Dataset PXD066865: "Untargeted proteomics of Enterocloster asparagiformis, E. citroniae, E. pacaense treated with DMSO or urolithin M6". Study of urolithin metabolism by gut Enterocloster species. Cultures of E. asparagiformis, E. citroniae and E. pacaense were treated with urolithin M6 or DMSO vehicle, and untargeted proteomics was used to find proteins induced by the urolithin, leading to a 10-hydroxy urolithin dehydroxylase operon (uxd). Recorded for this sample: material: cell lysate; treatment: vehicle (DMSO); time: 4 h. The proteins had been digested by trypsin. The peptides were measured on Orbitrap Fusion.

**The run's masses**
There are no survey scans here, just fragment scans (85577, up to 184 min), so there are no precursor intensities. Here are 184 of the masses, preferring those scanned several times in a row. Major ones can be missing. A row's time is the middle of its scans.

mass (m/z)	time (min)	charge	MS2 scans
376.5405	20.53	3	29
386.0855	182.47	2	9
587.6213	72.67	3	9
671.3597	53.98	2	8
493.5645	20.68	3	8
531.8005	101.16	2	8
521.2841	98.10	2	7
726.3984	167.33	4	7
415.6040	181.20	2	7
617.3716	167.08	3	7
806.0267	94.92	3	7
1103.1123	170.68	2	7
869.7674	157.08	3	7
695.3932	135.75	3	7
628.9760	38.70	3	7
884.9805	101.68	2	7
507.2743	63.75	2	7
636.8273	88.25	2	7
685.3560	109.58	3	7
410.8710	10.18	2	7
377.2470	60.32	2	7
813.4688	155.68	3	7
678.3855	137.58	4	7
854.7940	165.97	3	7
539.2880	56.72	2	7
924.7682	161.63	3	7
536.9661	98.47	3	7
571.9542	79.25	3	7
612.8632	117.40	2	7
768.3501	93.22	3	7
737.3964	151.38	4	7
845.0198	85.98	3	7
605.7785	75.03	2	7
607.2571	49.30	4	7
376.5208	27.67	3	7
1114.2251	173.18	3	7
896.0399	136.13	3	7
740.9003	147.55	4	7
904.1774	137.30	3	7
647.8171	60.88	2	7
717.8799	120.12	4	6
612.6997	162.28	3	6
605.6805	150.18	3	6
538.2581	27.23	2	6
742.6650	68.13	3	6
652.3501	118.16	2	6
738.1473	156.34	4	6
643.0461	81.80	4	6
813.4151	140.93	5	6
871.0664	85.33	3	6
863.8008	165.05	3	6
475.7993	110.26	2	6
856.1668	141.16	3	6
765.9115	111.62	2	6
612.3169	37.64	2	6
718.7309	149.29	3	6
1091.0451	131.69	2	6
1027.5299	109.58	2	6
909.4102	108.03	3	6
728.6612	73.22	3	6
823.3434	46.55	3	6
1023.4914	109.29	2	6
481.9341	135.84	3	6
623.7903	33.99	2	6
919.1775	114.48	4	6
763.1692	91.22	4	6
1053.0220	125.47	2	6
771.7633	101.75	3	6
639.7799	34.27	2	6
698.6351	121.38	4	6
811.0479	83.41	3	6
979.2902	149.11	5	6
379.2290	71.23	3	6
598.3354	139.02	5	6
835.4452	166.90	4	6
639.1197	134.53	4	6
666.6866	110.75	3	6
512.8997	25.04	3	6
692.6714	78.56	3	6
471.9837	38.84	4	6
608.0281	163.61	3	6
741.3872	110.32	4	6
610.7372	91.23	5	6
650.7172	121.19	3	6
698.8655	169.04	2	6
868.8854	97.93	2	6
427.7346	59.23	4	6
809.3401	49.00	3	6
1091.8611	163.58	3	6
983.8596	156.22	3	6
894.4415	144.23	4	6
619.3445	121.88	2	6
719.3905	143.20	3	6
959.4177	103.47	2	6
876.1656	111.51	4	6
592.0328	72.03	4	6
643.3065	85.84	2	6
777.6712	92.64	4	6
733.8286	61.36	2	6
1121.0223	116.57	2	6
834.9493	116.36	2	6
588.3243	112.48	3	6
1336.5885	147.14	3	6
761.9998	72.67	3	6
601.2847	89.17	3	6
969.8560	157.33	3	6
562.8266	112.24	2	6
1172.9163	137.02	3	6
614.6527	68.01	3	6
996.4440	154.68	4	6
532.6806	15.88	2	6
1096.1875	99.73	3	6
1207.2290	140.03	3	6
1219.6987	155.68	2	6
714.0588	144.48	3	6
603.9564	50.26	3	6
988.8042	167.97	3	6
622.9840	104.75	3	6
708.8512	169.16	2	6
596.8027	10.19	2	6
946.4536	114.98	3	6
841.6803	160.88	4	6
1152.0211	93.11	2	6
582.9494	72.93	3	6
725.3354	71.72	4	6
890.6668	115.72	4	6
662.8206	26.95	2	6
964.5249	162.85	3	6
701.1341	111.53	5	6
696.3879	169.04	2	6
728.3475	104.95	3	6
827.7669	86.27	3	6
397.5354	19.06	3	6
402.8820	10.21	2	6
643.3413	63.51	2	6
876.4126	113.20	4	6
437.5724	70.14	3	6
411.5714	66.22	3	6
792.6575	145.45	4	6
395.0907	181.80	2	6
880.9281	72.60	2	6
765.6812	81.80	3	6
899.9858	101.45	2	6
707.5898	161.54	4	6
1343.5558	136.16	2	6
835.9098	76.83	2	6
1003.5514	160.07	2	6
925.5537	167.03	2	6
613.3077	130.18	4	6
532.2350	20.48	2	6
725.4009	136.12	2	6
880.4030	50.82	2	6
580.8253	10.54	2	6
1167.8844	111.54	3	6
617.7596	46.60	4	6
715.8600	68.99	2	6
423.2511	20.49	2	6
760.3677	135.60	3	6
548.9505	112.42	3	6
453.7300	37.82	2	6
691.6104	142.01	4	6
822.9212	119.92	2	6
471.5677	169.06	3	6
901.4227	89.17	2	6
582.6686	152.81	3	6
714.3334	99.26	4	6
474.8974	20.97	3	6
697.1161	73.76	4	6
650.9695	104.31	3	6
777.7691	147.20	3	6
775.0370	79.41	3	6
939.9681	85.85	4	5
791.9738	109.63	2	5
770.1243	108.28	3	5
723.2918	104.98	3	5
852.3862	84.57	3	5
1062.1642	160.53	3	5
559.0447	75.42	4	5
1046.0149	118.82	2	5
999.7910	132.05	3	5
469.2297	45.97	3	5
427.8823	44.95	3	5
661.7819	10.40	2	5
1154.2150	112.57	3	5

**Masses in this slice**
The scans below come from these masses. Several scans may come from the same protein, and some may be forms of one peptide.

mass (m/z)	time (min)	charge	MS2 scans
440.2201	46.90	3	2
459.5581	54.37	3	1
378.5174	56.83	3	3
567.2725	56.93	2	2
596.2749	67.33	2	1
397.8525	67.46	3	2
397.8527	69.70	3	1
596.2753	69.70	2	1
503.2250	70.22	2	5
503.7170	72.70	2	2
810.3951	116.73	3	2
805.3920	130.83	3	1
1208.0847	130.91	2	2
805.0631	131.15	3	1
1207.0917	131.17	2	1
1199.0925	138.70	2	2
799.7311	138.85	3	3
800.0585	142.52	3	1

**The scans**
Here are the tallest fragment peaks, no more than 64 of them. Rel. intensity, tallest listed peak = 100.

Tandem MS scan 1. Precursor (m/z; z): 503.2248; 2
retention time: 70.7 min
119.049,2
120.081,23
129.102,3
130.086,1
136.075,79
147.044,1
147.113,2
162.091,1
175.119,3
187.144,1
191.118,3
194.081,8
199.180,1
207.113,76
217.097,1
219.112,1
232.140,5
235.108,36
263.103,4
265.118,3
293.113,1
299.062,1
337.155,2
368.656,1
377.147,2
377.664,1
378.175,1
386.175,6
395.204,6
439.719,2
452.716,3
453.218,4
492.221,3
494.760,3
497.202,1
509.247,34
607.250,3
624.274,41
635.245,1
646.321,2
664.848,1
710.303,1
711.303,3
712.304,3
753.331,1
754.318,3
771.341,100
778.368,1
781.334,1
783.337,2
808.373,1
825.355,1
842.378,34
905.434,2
Potential peptides:
* YAFDNYGR (very strong, 99%)
Protein: Cell wall-binding repeat protein (CLOSTASPAR_06705, C0DBP8, [Clostridium] asparagiforme)
Identified fragments: y1 = 175.119 | y2 = 232.140 | y3 = 395.204 | y4 = 509.247 | y5 = 624.274 | y6 = 771.341 | y6++ = 386.175 | y7 = 842.378 | b2 = 235.108 | b4 = 497.202 | y3-NH3 = 378.175 | y4-NH3 = 492.221 | y5-NH3 = 607.250 | y6-H2O = 753.331 | y6-NH3 = 754.318 | y6-NH3++ = 377.664 | y7-NH3 = 825.355 | b2-H2O = 217.097 | a2 = 207.113 | internal-AF-CO = 191.118 | internal-AF = 219.112 | internal-FD = 263.103 | internal-FDN = 377.147 | F immonium = 120.081 | Y immonium = 136.075

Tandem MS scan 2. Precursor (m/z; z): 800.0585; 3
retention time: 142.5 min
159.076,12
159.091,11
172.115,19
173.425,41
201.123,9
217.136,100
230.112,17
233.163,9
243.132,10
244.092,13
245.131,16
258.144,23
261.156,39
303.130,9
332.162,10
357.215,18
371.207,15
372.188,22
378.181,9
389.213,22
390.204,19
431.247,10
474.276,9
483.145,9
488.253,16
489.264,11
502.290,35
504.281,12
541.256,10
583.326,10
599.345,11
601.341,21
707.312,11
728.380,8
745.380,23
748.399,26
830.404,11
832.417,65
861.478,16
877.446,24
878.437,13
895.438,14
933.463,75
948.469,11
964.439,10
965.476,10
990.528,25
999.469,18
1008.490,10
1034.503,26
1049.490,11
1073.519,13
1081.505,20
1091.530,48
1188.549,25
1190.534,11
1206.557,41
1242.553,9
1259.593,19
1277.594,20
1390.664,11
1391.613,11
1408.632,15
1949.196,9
Potential peptides:
* MISGLVFLEMAN(deam)GTTSNEIQNK (very strong, 98%)
Protein: Cell wall-binding repeat protein (CLOSTASPAR_06705, C0DBP8, [Clostridium] asparagiforme)
Identified fragments: y2 = 261.156 | y3 = 389.213 | y4 = 502.290 | y6 = 745.380 | y7 = 832.417 | y8 = 933.463 | y9 = 1034.503 | y10 = 1091.530 | y11 = 1206.557 | y12 = 1277.594 | y13 = 1408.632 | b2 = 245.131 | b3 = 332.162 | b6 = 601.341 | b7 = 748.399 | b8 = 861.478 | b9 = 990.528 | y3-NH3 = 372.188 | y10-H2O = 1073.519 | y11-H2O = 1188.549 | y12-H2O = 1259.593 | y13-NH3 = 1391.613 | b6-H2O = 583.326 | a2 = 217.136 | internal-GT = 159.076 | internal-IS = 201.123 | internal-LE = 243.132 | internal-NE = 244.092 | internal-ISG = 258.144 | internal-TSN = 303.130 | internal-FLE = 390.204

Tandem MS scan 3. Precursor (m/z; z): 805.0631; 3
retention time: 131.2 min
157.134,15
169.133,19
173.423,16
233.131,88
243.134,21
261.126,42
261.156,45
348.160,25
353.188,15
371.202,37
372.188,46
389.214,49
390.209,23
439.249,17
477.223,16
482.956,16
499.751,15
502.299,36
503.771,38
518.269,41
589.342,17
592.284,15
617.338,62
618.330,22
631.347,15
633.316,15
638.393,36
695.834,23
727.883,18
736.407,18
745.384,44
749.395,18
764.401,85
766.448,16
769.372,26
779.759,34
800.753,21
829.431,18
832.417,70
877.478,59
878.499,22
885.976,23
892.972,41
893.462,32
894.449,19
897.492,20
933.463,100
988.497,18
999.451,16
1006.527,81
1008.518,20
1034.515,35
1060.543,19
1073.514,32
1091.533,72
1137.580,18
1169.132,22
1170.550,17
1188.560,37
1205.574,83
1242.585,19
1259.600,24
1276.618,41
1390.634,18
Relative to scan 2, this peptide measures about 15.01 Da heavier. Shared peaks include scan 2's y2, y3, y4, y6, y7, y8, y9 and y10.
Potential peptides:
* M(ox)ISGLVFLEMANGTTSNEIQNK (very strong, 99%)
Protein: Cell wall-binding repeat protein (CLOSTASPAR_06705, C0DBP8, [Clostridium] asparagiforme)
Identified fragments: y2 = 261.156 | y3 = 389.214 | y4 = 502.299 | y5 = 631.347 | y6 = 745.384 | y7 = 832.417 | y8 = 933.463 | y9 = 1034.515 | y10 = 1091.533 | y11 = 1205.574 | y12 = 1276.618 | b2 = 261.126 | b3 = 348.160 | b5 = 518.269 | b6 = 617.338 | b7 = 764.401 | b8 = 877.478 | b9 = 1006.527 | b10 = 1137.580 | y3-H2O = 371.202 | y3-NH3 = 372.188 | y10-H2O = 1073.514 | y11-NH3 = 1188.560 | y12-NH3 = 1259.600 | y13-NH3 = 1390.634 | a2 = 233.131 | a6 = 589.342 | a7 = 736.407 | internal-LE = 243.134

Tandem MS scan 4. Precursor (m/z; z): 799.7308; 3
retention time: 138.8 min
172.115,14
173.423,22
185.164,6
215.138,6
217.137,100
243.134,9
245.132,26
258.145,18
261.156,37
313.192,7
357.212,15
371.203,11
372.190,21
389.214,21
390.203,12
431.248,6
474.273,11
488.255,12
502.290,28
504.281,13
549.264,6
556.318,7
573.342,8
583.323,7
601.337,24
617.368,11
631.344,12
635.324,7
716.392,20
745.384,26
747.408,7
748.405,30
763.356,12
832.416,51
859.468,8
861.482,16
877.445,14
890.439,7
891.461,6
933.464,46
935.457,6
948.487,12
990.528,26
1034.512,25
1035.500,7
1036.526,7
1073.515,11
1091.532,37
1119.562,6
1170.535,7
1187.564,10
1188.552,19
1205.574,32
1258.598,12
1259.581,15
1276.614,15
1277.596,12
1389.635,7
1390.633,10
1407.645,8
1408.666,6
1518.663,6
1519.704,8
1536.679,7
Relative to scan 2, this peptide measures about 0.98 Da lighter. Shared peaks include scan 2's b9, y2, y3, y6, y7, y8, y9 and y10. Shifted by that mass: scan 2's y11 to 1205.574, y12 to 1276.614, y13 to 1407.645.
Potential peptides:
* MISGLVFLEMANGTTSNEIQNK (very strong, 98%)
Protein: Cell wall-binding repeat protein (CLOSTASPAR_06705, C0DBP8, [Clostridium] asparagiforme)
Identified fragments: y2 = 261.156 | y3 = 389.214 | y5 = 631.344 | y6 = 745.384 | y7 = 832.416 | y8 = 933.464 | y9 = 1034.512 | y10 = 1091.532 | y11 = 1205.574 | y12 = 1276.614 | y13 = 1407.645 | b2 = 245.132 | b6 = 601.337 | b7 = 748.405 | b8 = 861.482 | b9 = 990.528 | y3-H2O = 371.203 | y3-NH3 = 372.190 | y10-H2O = 1073.515 | y11-H2O = 1187.564 | y11-NH3 = 1188.552 | y12-H2O = 1258.598 | y12-NH3 = 1259.581 | y13-H2O = 1389.635 | y13-NH3 = 1390.633 | b6-H2O = 583.323 | a2 = 217.137 | a6 = 573.342 | internal-LE-CO = 215.138 | internal-LE = 243.134 | internal-ISG = 258.145 | internal-SGLV = 357.212 | internal-FLE = 390.203

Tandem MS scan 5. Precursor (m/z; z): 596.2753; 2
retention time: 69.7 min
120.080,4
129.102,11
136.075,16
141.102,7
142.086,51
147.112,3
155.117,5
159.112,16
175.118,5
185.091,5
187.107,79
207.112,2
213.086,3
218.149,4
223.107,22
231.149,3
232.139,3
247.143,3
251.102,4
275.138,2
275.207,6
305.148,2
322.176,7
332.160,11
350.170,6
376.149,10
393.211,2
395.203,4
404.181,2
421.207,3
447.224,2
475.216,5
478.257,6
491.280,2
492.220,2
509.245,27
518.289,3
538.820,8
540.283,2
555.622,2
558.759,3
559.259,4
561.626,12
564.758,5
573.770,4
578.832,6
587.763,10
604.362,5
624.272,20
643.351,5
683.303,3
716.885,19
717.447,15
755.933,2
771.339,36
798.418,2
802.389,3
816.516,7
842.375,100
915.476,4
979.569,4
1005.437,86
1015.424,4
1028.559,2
Relative to scan 1, this peptide measures about 186.10 Da heavier. The peaks in common include that scan's y1, y2, y3, y4, y5, y6 and y7. Moved by the same mass: scan 1's b2 to 421.207 (b3 here), b4 to 683.303 (b5 here).
Potential peptides:
* K(cm)YAFDNYGR (moderate, 75%)
Protein: Cell wall-binding repeat protein (CLOSTASPAR_06705, C0DBP8, [Clostridium] asparagiforme), if the peptide is right
Identified fragments: y1 = 175.118 | y2 = 232.139 | y3 = 395.203 | y4 = 509.245 | y5 = 624.272 | y6 = 771.339 | y7 = 842.375 | y8 = 1005.437 | b2 = 350.170 | b3 = 421.207 | b5 = 683.303 | y4-NH3 = 492.220 | b2-H2O = 332.160 | b3-NH3 = 404.181 | a1 = 159.112 | a2 = 322.176 | a3 = 393.211 | prec-NH3++ = 587.763 | F immonium = 120.080 | Y immonium = 136.075

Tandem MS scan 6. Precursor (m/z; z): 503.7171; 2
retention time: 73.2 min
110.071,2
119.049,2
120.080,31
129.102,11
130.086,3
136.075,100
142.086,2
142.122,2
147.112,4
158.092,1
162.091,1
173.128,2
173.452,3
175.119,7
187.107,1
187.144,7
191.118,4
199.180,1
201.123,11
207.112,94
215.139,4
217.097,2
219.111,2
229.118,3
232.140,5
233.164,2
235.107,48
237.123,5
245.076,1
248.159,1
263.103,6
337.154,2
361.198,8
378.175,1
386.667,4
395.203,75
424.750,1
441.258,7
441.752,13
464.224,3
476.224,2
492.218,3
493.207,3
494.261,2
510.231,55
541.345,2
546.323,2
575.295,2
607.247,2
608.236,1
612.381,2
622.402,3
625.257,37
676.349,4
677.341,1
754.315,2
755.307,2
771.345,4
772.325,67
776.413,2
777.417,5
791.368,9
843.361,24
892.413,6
Against scan 1, the neutral mass is about 0.98 Da heavier. Shared peaks include scan 1's b2, y1, y2 and y3. Shifted by that mass, divided by the ion's charge: scan 1's y4 to 510.231, y5 to 625.257, y6 to 772.325, y6++ to 386.667, y7 to 843.361.
Potential peptides:
* YAFDN(deam)YGR (very strong, 99%)
Protein: Cell wall-binding repeat protein (CLOSTASPAR_06705, C0DBP8, [Clostridium] asparagiforme)
Identified fragments: y1 = 175.119 | y2 = 232.140 | y3 = 395.203 | y4 = 510.231 | y5 = 625.257 | y6 = 772.325 | y6++ = 386.667 | y7 = 843.361 | b2 = 235.107 | y1-NH3 = 158.092 | y3-NH3 = 378.175 | y4-H2O = 492.218 | y4-NH3 = 493.207 | y5-H2O = 607.247 | y5-NH3 = 608.236 | y6-H2O = 754.315 | b2-H2O = 217.097 | a2 = 207.112 | internal-AF-CO = 191.118 | internal-AF = 219.111 | internal-FD = 263.103 | F immonium = 120.080 | Y immonium = 136.075

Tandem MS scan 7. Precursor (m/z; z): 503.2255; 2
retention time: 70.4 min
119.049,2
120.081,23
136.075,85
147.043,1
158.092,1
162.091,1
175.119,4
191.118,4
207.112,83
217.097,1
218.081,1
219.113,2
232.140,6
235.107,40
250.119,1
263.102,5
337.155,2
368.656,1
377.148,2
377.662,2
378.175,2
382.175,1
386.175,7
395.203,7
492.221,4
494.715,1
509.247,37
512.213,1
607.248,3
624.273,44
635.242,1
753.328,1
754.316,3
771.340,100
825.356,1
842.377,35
Same precursor as scan 1 and at about the same time. Shared peaks include scan 1's y1, y2, y3, y4, y5, y6, y6++ and y7.
Potential peptides:
* YAFDNYGR (very strong, 99%)
Protein: Cell wall-binding repeat protein (CLOSTASPAR_06705, C0DBP8, [Clostridium] asparagiforme)
Identified fragments: y1 = 175.119 | y2 = 232.140 | y3 = 395.203 | y4 = 509.247 | y5 = 624.273 | y6 = 771.340 | y6++ = 386.175 | y7 = 842.377 | b2 = 235.107 | b3 = 382.175 | y1-NH3 = 158.092 | y3-NH3 = 378.175 | y4-NH3 = 492.221 | y5-NH3 = 607.248 | y6-H2O = 753.328 | y6-NH3 = 754.316 | y6-NH3++ = 377.662 | y7-NH3 = 825.356 | b2-H2O = 217.097 | a2 = 207.112 | prec-NH3++ = 494.715 | internal-AF-CO = 191.118 | internal-AF = 219.113 | internal-FD = 263.102 | internal-FDN = 377.148 | F immonium = 120.081 | Y immonium = 136.075

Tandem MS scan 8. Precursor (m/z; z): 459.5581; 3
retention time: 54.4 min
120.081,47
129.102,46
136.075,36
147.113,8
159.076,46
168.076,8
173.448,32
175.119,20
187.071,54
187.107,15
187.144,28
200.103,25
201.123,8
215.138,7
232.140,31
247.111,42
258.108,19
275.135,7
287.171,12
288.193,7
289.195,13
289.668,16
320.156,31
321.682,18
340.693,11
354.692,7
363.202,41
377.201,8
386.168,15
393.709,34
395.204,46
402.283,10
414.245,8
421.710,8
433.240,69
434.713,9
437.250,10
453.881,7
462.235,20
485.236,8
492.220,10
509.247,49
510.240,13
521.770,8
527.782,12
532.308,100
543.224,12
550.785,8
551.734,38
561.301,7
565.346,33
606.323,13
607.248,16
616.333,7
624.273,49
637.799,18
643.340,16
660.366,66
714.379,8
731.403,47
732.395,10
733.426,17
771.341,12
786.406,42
Potential peptides:
* GKK(cm)YAFDNYGR (very weak, 35%)
* GK(cm)KYAFDNYGR (very weak, 35%)
Protein: Cell wall-binding repeat protein (CLOSTASPAR_06705, C0DBP8, [Clostridium] asparagiforme), if the peptide is right
Identified fragments under the best match: y1 = 175.119 | y2 = 232.140 | y3 = 395.204 | y4 = 509.247 | y5 = 624.273 | y6 = 771.341 | b5 = 606.323 | b6++ = 377.201 | b7++ = 434.713 | y4-NH3 = 492.220 | y5-NH3 = 607.248 | prec-NH3+++ = 453.881 | F immonium = 120.081 | Y immonium = 136.075

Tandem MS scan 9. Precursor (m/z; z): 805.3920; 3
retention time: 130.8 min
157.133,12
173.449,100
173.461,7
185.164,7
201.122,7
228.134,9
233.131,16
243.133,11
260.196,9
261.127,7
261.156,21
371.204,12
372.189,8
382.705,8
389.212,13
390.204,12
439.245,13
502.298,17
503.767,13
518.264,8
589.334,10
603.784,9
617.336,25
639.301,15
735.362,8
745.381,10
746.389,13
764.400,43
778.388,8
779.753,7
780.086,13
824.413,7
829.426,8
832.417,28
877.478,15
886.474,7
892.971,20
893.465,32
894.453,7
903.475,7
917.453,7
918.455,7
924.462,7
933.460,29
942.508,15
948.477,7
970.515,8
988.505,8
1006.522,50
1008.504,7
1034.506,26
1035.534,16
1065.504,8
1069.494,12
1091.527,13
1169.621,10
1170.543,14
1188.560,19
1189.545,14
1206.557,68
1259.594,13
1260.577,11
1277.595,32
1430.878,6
Compared with scan 3, this peptide measures about 0.99 Da heavier. The peaks in common include scan 3's y2, y3, y4, y6, y7, y8, y9 and y10. Moved by the same mass: that scan's y11 to 1206.557, y12 to 1277.595.
Potential peptides:
* M(ox)ISGLVFLEMAN(deam)GTTSNEIQNK (strong, 90%)
Protein: Cell wall-binding repeat protein (CLOSTASPAR_06705, C0DBP8, [Clostridium] asparagiforme)
Identified fragments: y2 = 261.156 | y3 = 389.212 | y4 = 502.298 | y6 = 745.381 | y7 = 832.417 | y8 = 933.460 | y9 = 1034.506 | y10 = 1091.527 | y11 = 1206.557 | y11++ = 603.784 | y12 = 1277.595 | y12++ = 639.301 | b2 = 261.127 | b5 = 518.264 | b6 = 617.336 | b7 = 764.400 | b8 = 877.478 | b9 = 1006.522 | y3-H2O = 371.204 | y3-NH3 = 372.189 | y11-H2O = 1188.560 | y11-NH3 = 1189.545 | y12-H2O = 1259.594 | y12-NH3 = 1260.577 | b7-H2O = 746.389 | b9-H2O = 988.505 | a2 = 233.131 | a6 = 589.334 | internal-IS = 201.122 | internal-LE = 243.133 | internal-FLE = 390.204

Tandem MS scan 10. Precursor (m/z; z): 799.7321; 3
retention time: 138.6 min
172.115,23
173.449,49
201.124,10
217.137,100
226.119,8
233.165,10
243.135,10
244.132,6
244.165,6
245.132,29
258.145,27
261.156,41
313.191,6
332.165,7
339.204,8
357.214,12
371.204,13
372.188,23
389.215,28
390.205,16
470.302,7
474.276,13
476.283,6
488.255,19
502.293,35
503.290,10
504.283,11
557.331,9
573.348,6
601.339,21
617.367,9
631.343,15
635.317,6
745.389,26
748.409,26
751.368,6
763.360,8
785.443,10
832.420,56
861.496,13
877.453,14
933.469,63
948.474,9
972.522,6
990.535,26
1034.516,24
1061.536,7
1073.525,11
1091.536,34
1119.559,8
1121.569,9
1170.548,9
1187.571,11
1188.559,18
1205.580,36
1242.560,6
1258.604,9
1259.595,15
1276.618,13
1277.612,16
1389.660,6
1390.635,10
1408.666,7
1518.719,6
Same precursor as scan 4 and at about the same time. Recurring here: scan 4's y5, y6, y7, y8, y9, y10, y11 and y12.
Potential peptides:
* MISGLVFLEMANGTTSNEIQNK (very strong, 99%)
Protein: Cell wall-binding repeat protein (CLOSTASPAR_06705, C0DBP8, [Clostridium] asparagiforme)
Identified fragments: y2 = 261.156 | y3 = 389.215 | y5 = 631.343 | y6 = 745.389 | y7 = 832.420 | y8 = 933.469 | y9 = 1034.516 | y10 = 1091.536 | y11 = 1205.580 | y12 = 1276.618 | y17++ = 948.474 | b2 = 245.132 | b3 = 332.165 | b6 = 601.339 | b7 = 748.409 | b8 = 861.496 | b9 = 990.535 | b10 = 1121.569 | y2-NH3 = 244.132 | y3-H2O = 371.204 | y3-NH3 = 372.188 | y10-H2O = 1073.525 | y11-H2O = 1187.571 | y11-NH3 = 1188.559 | y12-H2O = 1258.604 | y12-NH3 = 1259.595 | y13-H2O = 1389.660 | y13-NH3 = 1390.635 | b9-H2O = 972.522 | a2 = 217.137 | a6 = 573.348 | internal-IS = 201.124 | internal-LE = 243.135 | internal-ISG = 258.145 | internal-SGLV = 357.214 | internal-FLE = 390.205 | y12 isotope = 1277.612

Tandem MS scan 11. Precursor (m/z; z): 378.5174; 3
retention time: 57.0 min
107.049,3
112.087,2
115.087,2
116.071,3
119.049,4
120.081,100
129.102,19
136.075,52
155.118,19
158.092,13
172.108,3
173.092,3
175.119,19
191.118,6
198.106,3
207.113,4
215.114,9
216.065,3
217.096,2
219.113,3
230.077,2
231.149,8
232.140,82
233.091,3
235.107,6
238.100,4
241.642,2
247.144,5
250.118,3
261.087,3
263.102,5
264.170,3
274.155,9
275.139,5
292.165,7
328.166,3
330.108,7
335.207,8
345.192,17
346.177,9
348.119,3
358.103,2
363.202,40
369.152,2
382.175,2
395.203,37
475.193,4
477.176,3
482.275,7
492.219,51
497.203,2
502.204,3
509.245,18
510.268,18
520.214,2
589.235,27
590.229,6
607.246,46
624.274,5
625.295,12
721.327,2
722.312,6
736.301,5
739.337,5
Compared with scan 7, the neutral mass is about 128.09 Da heavier. Shared peaks include that scan's y1, y2, y3, y4 and y5. Moved by the same mass: that scan's b2 to 363.202 (b3 here), b3 to 510.268 (b4 here).
Potential peptides:
* KYAFDNYGR (very strong, 99%)
Protein: Cell wall-binding repeat protein (CLOSTASPAR_06705, C0DBP8, [Clostridium] asparagiforme)
Identified fragments: y1 = 175.119 | y2 = 232.140 | y3 = 395.203 | y3++ = 198.106 | y4 = 509.245 | y5 = 624.274 | b2 = 292.165 | b3 = 363.202 | b4 = 510.268 | b5 = 625.295 | b6 = 739.337 | y1-NH3 = 158.092 | y2-NH3 = 215.114 | y4-NH3 = 492.219 | y5-NH3 = 607.246 | b2-H2O = 274.155 | b2-NH3 = 275.139 | b3-H2O = 345.192 | b3-NH3 = 346.177 | b6-H2O = 721.327 | b6-NH3 = 722.312 | a2 = 264.170 | a3 = 335.207 | a4 = 482.275 | internal-AF-CO = 191.118 | internal-YA-CO = 207.113 | internal-AF = 219.113 | internal-DN = 230.077 | internal-YA = 235.107 | internal-FD = 263.102 | internal-YAF = 382.175 | internal-YAFD = 497.203 | R-NH3 immonium = 112.087 | F immonium = 120.081 | Y immonium = 136.075

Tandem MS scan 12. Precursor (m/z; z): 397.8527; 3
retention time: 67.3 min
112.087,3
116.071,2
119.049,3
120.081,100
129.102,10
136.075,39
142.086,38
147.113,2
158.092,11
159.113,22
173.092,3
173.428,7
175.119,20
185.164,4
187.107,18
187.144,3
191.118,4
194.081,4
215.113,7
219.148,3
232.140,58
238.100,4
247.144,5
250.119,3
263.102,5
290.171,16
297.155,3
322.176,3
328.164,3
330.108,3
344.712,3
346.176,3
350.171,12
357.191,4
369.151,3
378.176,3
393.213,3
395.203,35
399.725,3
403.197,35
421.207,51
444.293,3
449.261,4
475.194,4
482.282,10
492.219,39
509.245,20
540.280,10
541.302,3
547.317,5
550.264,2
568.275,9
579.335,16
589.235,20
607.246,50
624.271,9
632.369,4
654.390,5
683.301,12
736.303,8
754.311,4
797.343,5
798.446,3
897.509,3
Relative to scan 11, this peptide measures about 58.01 Da heavier. The peaks in common include scan 11's y1, y2, y3, y4 and y5. Shifted by that mass: that scan's b2 to 350.171, b3 to 421.207, b4 to 568.275, b5 to 683.301, b6 to 797.343.
Potential peptides:
* K(cm)YAFDNYGR (moderate, 75%)
Protein: Cell wall-binding repeat protein (CLOSTASPAR_06705, C0DBP8, [Clostridium] asparagiforme), if the peptide is right
Identified fragments: y1 = 175.119 | y2 = 232.140 | y3 = 395.203 | y4 = 509.245 | y5 = 624.271 | b2 = 350.171 | b3 = 421.207 | b4 = 568.275 | b5 = 683.301 | b6 = 797.343 | y1-NH3 = 158.092 | y2-NH3 = 215.113 | y3-NH3 = 378.176 | y4-NH3 = 492.219 | y5-NH3 = 607.246 | y6-NH3 = 754.311 | b3-H2O = 403.197 | b4-H2O = 550.264 | a1 = 159.113 | a2 = 322.176 | a3 = 393.213 | a4 = 540.280 | internal-FD = 263.102 | R-NH3 immonium = 112.087 | F immonium = 120.081 | Y immonium = 136.075

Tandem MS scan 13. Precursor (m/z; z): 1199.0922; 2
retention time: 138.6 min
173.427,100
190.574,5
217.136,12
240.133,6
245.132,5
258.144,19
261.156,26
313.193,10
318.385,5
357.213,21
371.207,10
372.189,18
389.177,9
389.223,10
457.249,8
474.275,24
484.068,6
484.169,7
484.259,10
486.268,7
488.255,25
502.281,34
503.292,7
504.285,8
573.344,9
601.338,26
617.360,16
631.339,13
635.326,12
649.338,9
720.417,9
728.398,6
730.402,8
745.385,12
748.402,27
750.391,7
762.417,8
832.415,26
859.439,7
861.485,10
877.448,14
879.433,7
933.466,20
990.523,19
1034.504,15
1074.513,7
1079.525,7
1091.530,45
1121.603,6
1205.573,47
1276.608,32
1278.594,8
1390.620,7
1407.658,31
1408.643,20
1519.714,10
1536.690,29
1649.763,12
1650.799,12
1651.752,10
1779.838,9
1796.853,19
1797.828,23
The same neutral mass as scan 4, in a different charge state and at about the same time. The peaks in common include that scan's y6, y7, y8, y9, y10, y11, y12 and y13.
Potential peptides:
* MISGLVFLEMANGTTSNEIQNK (very strong, 99%)
Protein: Cell wall-binding repeat protein (CLOSTASPAR_06705, C0DBP8, [Clostridium] asparagiforme)
Identified fragments: y2 = 261.156 | y5 = 631.339 | y6 = 745.385 | y7 = 832.415 | y8 = 933.466 | y9 = 1034.504 | y10 = 1091.530 | y11 = 1205.573 | y12 = 1276.608 | y13 = 1407.658 | y14 = 1536.690 | y15 = 1649.763 | y16 = 1796.853 | b2 = 245.132 | b6 = 601.338 | b7 = 748.402 | b8 = 861.485 | b9 = 990.523 | y3-NH3 = 372.189 | y10-NH3 = 1074.513 | y13-NH3 = 1390.620 | y16-NH3 = 1779.838 | b5-H2O = 484.259 | b7-H2O = 730.402 | a2 = 217.136 | a6 = 573.344 | internal-ISG-H2O = 240.133 | internal-ISG = 258.144 | internal-SGLV = 357.213

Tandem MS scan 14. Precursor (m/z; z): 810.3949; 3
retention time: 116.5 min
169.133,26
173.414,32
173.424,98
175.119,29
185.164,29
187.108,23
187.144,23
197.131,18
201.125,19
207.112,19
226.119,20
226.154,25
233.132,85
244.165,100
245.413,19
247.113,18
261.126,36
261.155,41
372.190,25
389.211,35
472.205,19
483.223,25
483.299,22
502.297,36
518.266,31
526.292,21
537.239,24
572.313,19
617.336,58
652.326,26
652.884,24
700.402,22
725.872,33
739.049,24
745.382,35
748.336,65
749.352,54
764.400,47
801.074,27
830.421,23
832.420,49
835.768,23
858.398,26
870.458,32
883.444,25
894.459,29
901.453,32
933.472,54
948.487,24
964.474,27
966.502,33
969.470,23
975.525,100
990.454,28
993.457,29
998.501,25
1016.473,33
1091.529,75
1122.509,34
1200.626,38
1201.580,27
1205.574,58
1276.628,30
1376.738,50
Compared with scan 3, this peptide measures about 16.00 Da heavier. The peaks in common include scan 3's y2, y3, y4, y6, y7, y8, y10 and y11.
Potential peptides:
* M(ox)ISGLVFLEM(ox)ANGTTSNEIQNK (very strong, 99%)
Protein: Cell wall-binding repeat protein (CLOSTASPAR_06705, C0DBP8, [Clostridium] asparagiforme)
Identified fragments: y2 = 261.155 | y3 = 389.211 | y4 = 502.297 | y6 = 745.382 | y7 = 832.420 | y8 = 933.472 | y10 = 1091.529 | y11 = 1205.574 | b2 = 261.126 | b5 = 518.266 | b6 = 617.336 | b7 = 764.400 | y3-NH3 = 372.190 | b7-CH4SO = 700.402 | a2 = 233.132 | internal-FLEM(ox) = 537.239

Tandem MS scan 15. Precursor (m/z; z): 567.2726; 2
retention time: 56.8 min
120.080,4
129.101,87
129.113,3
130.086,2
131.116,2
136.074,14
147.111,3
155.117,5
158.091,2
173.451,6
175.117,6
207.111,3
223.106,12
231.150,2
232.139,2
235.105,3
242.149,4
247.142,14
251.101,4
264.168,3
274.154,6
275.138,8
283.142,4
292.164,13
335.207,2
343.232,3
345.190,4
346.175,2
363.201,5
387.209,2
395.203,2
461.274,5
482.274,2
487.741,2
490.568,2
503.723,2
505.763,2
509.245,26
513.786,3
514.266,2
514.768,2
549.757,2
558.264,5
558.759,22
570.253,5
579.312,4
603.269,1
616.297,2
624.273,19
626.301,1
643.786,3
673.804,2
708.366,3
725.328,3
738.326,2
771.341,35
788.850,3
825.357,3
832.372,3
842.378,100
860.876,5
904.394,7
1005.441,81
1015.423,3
The same neutral mass as scan 11, at another charge and at about the same time. Shared peaks include that scan's b2, b3, y1, y2, y3, y4 and y5.
Potential peptides:
* KYAFDNYGR (very strong, 99%)
Protein: Cell wall-binding repeat protein (CLOSTASPAR_06705, C0DBP8, [Clostridium] asparagiforme)
Identified fragments: y1 = 175.117 | y2 = 232.139 | y3 = 395.203 | y4 = 509.245 | y5 = 624.273 | y6 = 771.341 | y7 = 842.378 | y8 = 1005.441 | b2 = 292.164 | b3 = 363.201 | y1-NH3 = 158.091 | y7-NH3 = 825.357 | b2-H2O = 274.154 | b2-NH3 = 275.138 | b3-H2O = 345.190 | b3-NH3 = 346.175 | a2 = 264.168 | a3 = 335.207 | prec-H2O++ = 558.264 | prec-NH3++ = 558.759 | internal-YA-CO = 207.111 | internal-YA = 235.105 | F immonium = 120.080 | R immonium = 129.113 | Y immonium = 136.074

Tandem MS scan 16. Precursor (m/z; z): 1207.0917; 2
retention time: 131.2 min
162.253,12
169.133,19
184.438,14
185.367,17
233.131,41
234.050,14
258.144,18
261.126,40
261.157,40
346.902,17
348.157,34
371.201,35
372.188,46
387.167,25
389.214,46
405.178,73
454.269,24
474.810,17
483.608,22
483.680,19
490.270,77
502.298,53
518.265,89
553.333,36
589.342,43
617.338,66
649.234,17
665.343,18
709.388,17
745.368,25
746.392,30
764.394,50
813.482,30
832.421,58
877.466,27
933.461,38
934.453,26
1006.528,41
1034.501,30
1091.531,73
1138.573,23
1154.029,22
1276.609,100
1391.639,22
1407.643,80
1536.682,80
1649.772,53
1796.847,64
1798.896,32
Same neutral mass as scan 3, at another charge and at about the same time. The peaks in common include scan 3's y2, y3, y4, y7, y8, y9, y10 and y12.
Potential peptides:
* M(ox)ISGLVFLEMANGTTSNEIQNK (very strong, 99%)
Protein: Cell wall-binding repeat protein (CLOSTASPAR_06705, C0DBP8, [Clostridium] asparagiforme)
Identified fragments: y2 = 261.157 | y3 = 389.214 | y4 = 502.298 | y7 = 832.421 | y8 = 933.461 | y9 = 1034.501 | y10 = 1091.531 | y12 = 1276.609 | y13 = 1407.643 | y14 = 1536.682 | y15 = 1649.772 | y16 = 1796.847 | b2 = 261.126 | b3 = 348.157 | b4 = 405.178 | b5 = 518.265 | b6 = 617.338 | b7 = 764.394 | b9 = 1006.528 | y3-H2O = 371.201 | y3-NH3 = 372.188 | b4-H2O = 387.167 | b5-CH4SO = 454.269 | b6-CH4SO = 553.333 | b7-H2O = 746.392 | b8-CH4SO = 813.482 | a2 = 233.131 | a5 = 490.270 | internal-ISG = 258.144

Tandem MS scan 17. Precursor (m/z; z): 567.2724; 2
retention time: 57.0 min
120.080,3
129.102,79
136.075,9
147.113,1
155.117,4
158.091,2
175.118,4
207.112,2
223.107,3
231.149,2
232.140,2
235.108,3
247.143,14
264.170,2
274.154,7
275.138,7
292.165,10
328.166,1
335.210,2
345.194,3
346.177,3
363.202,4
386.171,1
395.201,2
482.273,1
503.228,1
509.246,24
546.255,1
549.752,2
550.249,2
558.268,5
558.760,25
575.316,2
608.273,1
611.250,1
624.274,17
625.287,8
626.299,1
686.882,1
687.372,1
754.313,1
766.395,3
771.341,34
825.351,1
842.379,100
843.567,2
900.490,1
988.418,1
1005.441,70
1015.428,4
Same neutral mass as scan 11, in a different charge state and at about the same time. The peaks in common include that scan's b2, b3, y1, y2, y3, y4 and y5.
Potential peptides:
* KYAFDNYGR (very strong, 99%)
Protein: Cell wall-binding repeat protein (CLOSTASPAR_06705, C0DBP8, [Clostridium] asparagiforme)
Identified fragments: y1 = 175.118 | y2 = 232.140 | y3 = 395.201 | y4 = 509.246 | y5 = 624.274 | y6 = 771.341 | y6++ = 386.171 | y7 = 842.379 | y8 = 1005.441 | y8++ = 503.228 | b2 = 292.165 | b3 = 363.202 | y1-NH3 = 158.091 | y6-NH3 = 754.313 | y7-NH3 = 825.351 | y8-NH3 = 988.418 | b2-H2O = 274.154 | b2-NH3 = 275.138 | b3-H2O = 345.194 | b3-NH3 = 346.177 | b5-NH3 = 608.273 | a2 = 264.170 | a3 = 335.210 | prec-H2O++ = 558.268 | prec-NH3++ = 558.760 | internal-YA-CO = 207.112 | internal-YA = 235.108 | F immonium = 120.080 | Y immonium = 136.075

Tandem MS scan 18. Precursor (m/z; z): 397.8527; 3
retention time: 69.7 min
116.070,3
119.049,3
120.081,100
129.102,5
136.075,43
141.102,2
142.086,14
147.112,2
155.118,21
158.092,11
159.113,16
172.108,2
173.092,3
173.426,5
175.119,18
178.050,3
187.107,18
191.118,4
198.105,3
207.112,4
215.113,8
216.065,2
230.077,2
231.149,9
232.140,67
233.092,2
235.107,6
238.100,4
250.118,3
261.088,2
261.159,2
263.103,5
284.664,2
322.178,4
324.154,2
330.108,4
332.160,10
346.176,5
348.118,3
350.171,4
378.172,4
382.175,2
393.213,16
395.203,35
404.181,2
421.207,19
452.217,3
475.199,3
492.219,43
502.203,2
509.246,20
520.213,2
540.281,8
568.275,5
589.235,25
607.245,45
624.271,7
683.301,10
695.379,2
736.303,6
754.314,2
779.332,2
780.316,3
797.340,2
Against scan 15, this peptide measures about 58.01 Da heavier. Recurring here: that scan's y1, y2, y3, y4 and y5. Moved by the same mass: that scan's b2 to 350.171, b3 to 421.207.
Potential peptides:
* K(cm)YAFDNYGR (moderate, 75%)
Protein: Cell wall-binding repeat protein (CLOSTASPAR_06705, C0DBP8, [Clostridium] asparagiforme), if the peptide is right
Identified fragments: y1 = 175.119 | y2 = 232.140 | y3 = 395.203 | y3++ = 198.105 | y4 = 509.246 | y5 = 624.271 | b2 = 350.171 | b3 = 421.207 | b4 = 568.275 | b5 = 683.301 | b6 = 797.340 | y1-NH3 = 158.092 | y2-NH3 = 215.113 | y4-NH3 = 492.219 | y5-NH3 = 607.245 | y6-NH3 = 754.314 | b2-H2O = 332.160 | b3-NH3 = 404.181 | b6-H2O = 779.332 | b6-NH3 = 780.316 | a1 = 159.113 | a2 = 322.178 | a3 = 393.213 | a4 = 540.281 | internal-YA-CO = 207.112 | internal-DN = 230.077 | internal-YA = 235.107 | internal-FD = 263.103 | internal-YAF = 382.175 | F immonium = 120.081 | Y immonium = 136.075

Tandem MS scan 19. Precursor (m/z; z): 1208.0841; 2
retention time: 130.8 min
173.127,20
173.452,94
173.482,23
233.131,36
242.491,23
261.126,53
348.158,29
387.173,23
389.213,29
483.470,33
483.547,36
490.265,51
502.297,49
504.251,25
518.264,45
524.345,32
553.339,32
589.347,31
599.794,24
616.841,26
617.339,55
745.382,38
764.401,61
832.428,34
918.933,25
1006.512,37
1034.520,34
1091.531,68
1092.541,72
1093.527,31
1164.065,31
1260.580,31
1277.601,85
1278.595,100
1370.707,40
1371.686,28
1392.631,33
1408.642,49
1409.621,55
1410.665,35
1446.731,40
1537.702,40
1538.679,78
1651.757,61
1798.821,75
Potential peptides:
* M(ox)ISGLVFLEMAN(deam)GTTSNEIQNK via the M+1 peak (strong, 90%)
Protein: Cell wall-binding repeat protein (CLOSTASPAR_06705, C0DBP8, [Clostridium] asparagiforme)
Identified fragments: y3 = 389.213 | y4 = 502.297 | y6 = 745.382 | y7 = 832.428 | y9 = 1034.520 | y10 = 1091.531 | y12 = 1277.601 | y13 = 1408.642 | y14 = 1537.702 | b2 = 261.126 | b3 = 348.158 | b5 = 518.264 | b6 = 617.339 | b7 = 764.401 | b9 = 1006.512 | y12-NH3 = 1260.580 | b4-H2O = 387.173 | b16-H2O = 1651.757 | a2 = 233.131 | a5 = 490.265 | y10 isotope = 1092.541 | y12 isotope = 1278.595

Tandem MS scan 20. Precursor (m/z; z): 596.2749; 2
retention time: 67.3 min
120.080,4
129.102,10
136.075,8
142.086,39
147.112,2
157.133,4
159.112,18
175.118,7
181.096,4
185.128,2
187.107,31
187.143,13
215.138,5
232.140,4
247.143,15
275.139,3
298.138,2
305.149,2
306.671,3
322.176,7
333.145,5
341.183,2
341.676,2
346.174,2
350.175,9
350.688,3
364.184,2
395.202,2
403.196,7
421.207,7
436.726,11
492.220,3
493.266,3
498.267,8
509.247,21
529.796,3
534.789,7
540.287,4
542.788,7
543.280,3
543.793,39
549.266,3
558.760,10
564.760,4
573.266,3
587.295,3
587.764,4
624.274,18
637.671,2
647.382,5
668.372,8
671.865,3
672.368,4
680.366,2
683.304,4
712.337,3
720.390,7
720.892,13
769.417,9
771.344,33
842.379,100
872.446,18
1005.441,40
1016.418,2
Compared with scan 15, this peptide measures about 58.00 Da heavier. The peaks in common include scan 15's y1, y2, y3, y4, y5, y6, y7 and y8. Moved by the same mass: scan 15's b2 to 350.175, b3 to 421.207.
Potential peptides:
* K(cm)YAFDNYGR (moderate, 75%)
Protein: Cell wall-binding repeat protein (CLOSTASPAR_06705, C0DBP8, [Clostridium] asparagiforme), if the peptide is right
Identified fragments: y1 = 175.118 | y2 = 232.140 | y3 = 395.202 | y4 = 509.247 | y5 = 624.274 | y6 = 771.344 | y7 = 842.379 | y8 = 1005.441 | b2 = 350.175 | b3 = 421.207 | b5 = 683.304 | y4-NH3 = 492.220 | b2-NH3 = 333.145 | b3-H2O = 403.196 | a1 = 159.112 | a2 = 322.176 | prec-NH3++ = 587.764 | F immonium = 120.080 | Y immonium = 136.075

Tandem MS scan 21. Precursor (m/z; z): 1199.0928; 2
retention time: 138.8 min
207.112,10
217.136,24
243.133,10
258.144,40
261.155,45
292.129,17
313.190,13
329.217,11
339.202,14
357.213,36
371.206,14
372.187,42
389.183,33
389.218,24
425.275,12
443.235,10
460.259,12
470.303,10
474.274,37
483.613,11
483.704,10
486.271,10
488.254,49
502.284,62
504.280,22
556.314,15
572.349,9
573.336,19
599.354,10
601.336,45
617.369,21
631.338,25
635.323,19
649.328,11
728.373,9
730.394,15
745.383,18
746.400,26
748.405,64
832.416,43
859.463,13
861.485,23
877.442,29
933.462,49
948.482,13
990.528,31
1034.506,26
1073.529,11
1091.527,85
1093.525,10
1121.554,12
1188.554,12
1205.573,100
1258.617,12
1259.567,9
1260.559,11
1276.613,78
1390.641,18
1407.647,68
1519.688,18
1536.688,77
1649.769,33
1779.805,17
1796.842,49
The same neutral mass as scan 4, at another charge and at about the same time. Recurring here: that scan's y6, y7, y8, y9, y10, y11, y12 and y13.
Potential peptides:
* MISGLVFLEMANGTTSNEIQNK (very strong, 98%)
Protein: Cell wall-binding repeat protein (CLOSTASPAR_06705, C0DBP8, [Clostridium] asparagiforme)
Identified fragments: y2 = 261.155 | y3 = 389.218 | y5 = 631.338 | y6 = 745.383 | y7 = 832.416 | y8 = 933.462 | y9 = 1034.506 | y10 = 1091.527 | y11 = 1205.573 | y12 = 1276.613 | y13 = 1407.647 | y14 = 1536.688 | y15 = 1649.769 | y16 = 1796.842 | b4 = 389.183 | b6 = 601.336 | b7 = 748.405 | b8 = 861.485 | b9 = 990.528 | y3-NH3 = 372.187 | y10-H2O = 1073.529 | y11-NH3 = 1188.554 | y12-NH3 = 1259.567 | y16-NH3 = 1779.805 | b7-H2O = 730.394 | a2 = 217.136 | internal-LE = 243.133 | internal-ISG = 258.144 | internal-SGLV = 357.213

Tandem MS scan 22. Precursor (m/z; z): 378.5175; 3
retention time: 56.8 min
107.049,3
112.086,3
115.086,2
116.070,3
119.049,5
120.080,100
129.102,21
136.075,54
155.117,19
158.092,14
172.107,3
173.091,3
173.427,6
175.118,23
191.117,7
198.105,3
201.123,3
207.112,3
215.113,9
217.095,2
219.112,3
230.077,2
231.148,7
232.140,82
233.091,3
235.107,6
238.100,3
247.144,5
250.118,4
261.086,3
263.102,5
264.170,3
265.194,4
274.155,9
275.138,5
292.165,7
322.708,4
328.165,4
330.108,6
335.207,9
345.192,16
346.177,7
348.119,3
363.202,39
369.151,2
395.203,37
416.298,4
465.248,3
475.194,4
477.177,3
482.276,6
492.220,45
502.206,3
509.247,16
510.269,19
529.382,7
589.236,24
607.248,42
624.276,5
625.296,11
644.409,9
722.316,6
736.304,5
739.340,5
Same neutral mass as scan 15, at another charge and at about the same time. Shared peaks include scan 15's b2, b3, y1, y2, y3, y4 and y5.
Potential peptides:
* KYAFDNYGR (very strong, 99%)
Protein: Cell wall-binding repeat protein (CLOSTASPAR_06705, C0DBP8, [Clostridium] asparagiforme)
Identified fragments: y1 = 175.118 | y2 = 232.140 | y3 = 395.203 | y3++ = 198.105 | y4 = 509.247 | y5 = 624.276 | b2 = 292.165 | b3 = 363.202 | b4 = 510.269 | b5 = 625.296 | b6 = 739.340 | y1-NH3 = 158.092 | y2-NH3 = 215.113 | y4-NH3 = 492.220 | y5-NH3 = 607.248 | b2-H2O = 274.155 | b2-NH3 = 275.138 | b3-H2O = 345.192 | b3-NH3 = 346.177 | b6-NH3 = 722.316 | a2 = 264.170 | a3 = 335.207 | a4 = 482.276 | internal-AF-CO = 191.117 | internal-YA-CO = 207.112 | internal-AF = 219.112 | internal-DN = 230.077 | internal-YA = 235.107 | internal-FD = 263.102 | R-NH3 immonium = 112.086 | F immonium = 120.080 | Y immonium = 136.075

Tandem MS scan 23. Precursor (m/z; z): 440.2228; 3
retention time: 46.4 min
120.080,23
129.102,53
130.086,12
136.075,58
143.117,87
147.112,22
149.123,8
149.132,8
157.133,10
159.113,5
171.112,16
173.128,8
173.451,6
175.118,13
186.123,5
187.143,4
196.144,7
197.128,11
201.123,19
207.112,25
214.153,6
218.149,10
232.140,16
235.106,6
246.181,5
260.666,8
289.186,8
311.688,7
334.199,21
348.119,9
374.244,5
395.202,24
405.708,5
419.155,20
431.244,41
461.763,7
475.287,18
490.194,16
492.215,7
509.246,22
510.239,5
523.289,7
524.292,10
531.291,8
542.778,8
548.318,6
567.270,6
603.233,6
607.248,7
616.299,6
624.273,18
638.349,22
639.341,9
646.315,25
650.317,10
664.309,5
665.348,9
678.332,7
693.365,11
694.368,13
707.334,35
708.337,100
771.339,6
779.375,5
Against scan 22, the neutral mass is about 185.12 Da heavier. Shared peaks include that scan's y1, y2, y3, y4 and y5. Shifted by that mass: scan 22's b3 to 548.318 (b5 here).
Potential peptides:
* GKKYAFDNYGR (very strong, 99%)
Protein: Cell wall-binding repeat protein (CLOSTASPAR_06705, C0DBP8, [Clostridium] asparagiforme)
Identified fragments: y1 = 175.118 | y2 = 232.140 | y3 = 395.202 | y4 = 509.246 | y5 = 624.273 | y6 = 771.339 | y9++ = 567.270 | b2 = 186.123 | b5 = 548.318 | b7++ = 405.708 | y4-NH3 = 492.215 | y5-NH3 = 607.248 | b5-NH3 = 531.291 | F immonium = 120.080 | Y immonium = 136.075

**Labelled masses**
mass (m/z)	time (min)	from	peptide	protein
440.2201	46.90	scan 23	GKKYAFDNYGR	Cell wall-binding repeat protein (C0DBP8)
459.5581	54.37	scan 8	GKK(cm)YAFDNYGR (only a guess)	Cell wall-binding repeat protein (C0DBP8), if the peptide is right
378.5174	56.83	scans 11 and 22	KYAFDNYGR	Cell wall-binding repeat protein (C0DBP8)
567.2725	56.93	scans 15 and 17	KYAFDNYGR	Cell wall-binding repeat protein (C0DBP8)
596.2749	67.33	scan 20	K(cm)YAFDNYGR (uncertain)	Cell wall-binding repeat protein (C0DBP8), if the peptide is right
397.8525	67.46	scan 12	K(cm)YAFDNYGR (uncertain)	Cell wall-binding repeat protein (C0DBP8), if the peptide is right
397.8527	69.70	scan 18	K(cm)YAFDNYGR (uncertain)	Cell wall-binding repeat protein (C0DBP8), if the peptide is right
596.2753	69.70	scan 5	K(cm)YAFDNYGR (uncertain)	Cell wall-binding repeat protein (C0DBP8), if the peptide is right
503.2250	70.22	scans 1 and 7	YAFDNYGR	Cell wall-binding repeat protein (C0DBP8)
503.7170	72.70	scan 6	YAFDN(deam)YGR	Cell wall-binding repeat protein (C0DBP8)
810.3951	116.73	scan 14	M(ox)ISGLVFLEM(ox)ANGTTSNEIQNK	Cell wall-binding repeat protein (C0DBP8)
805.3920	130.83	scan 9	M(ox)ISGLVFLEMAN(deam)GTTSNEIQNK	Cell wall-binding repeat protein (C0DBP8)
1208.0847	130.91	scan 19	M(ox)ISGLVFLEMAN(deam)GTTSNEIQNK via the M+1 peak	Cell wall-binding repeat protein (C0DBP8)
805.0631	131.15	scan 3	M(ox)ISGLVFLEMANGTTSNEIQNK	Cell wall-binding repeat protein (C0DBP8)
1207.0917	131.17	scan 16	M(ox)ISGLVFLEMANGTTSNEIQNK	Cell wall-binding repeat protein (C0DBP8)
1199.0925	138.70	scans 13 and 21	MISGLVFLEMANGTTSNEIQNK	Cell wall-binding repeat protein (C0DBP8)
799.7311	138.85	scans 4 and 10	MISGLVFLEMANGTTSNEIQNK	Cell wall-binding repeat protein (C0DBP8)
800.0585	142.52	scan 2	MISGLVFLEMAN(deam)GTTSNEIQNK	Cell wall-binding repeat protein (C0DBP8)

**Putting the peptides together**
- Scans 1, 2, 3, 4, 6, 7, 9, 10, 11, 13, 14, 15, 16, 17, 19, 21, 22 and 23: 4 peptides of Cell wall-binding repeat protein (CLOSTASPAR_06705, C0DBP8, [Clostridium] asparagiforme). These scans cover residues 283-315 of its 501 residues. Scans 5, 8, 12, 18 and 20 may belong here too.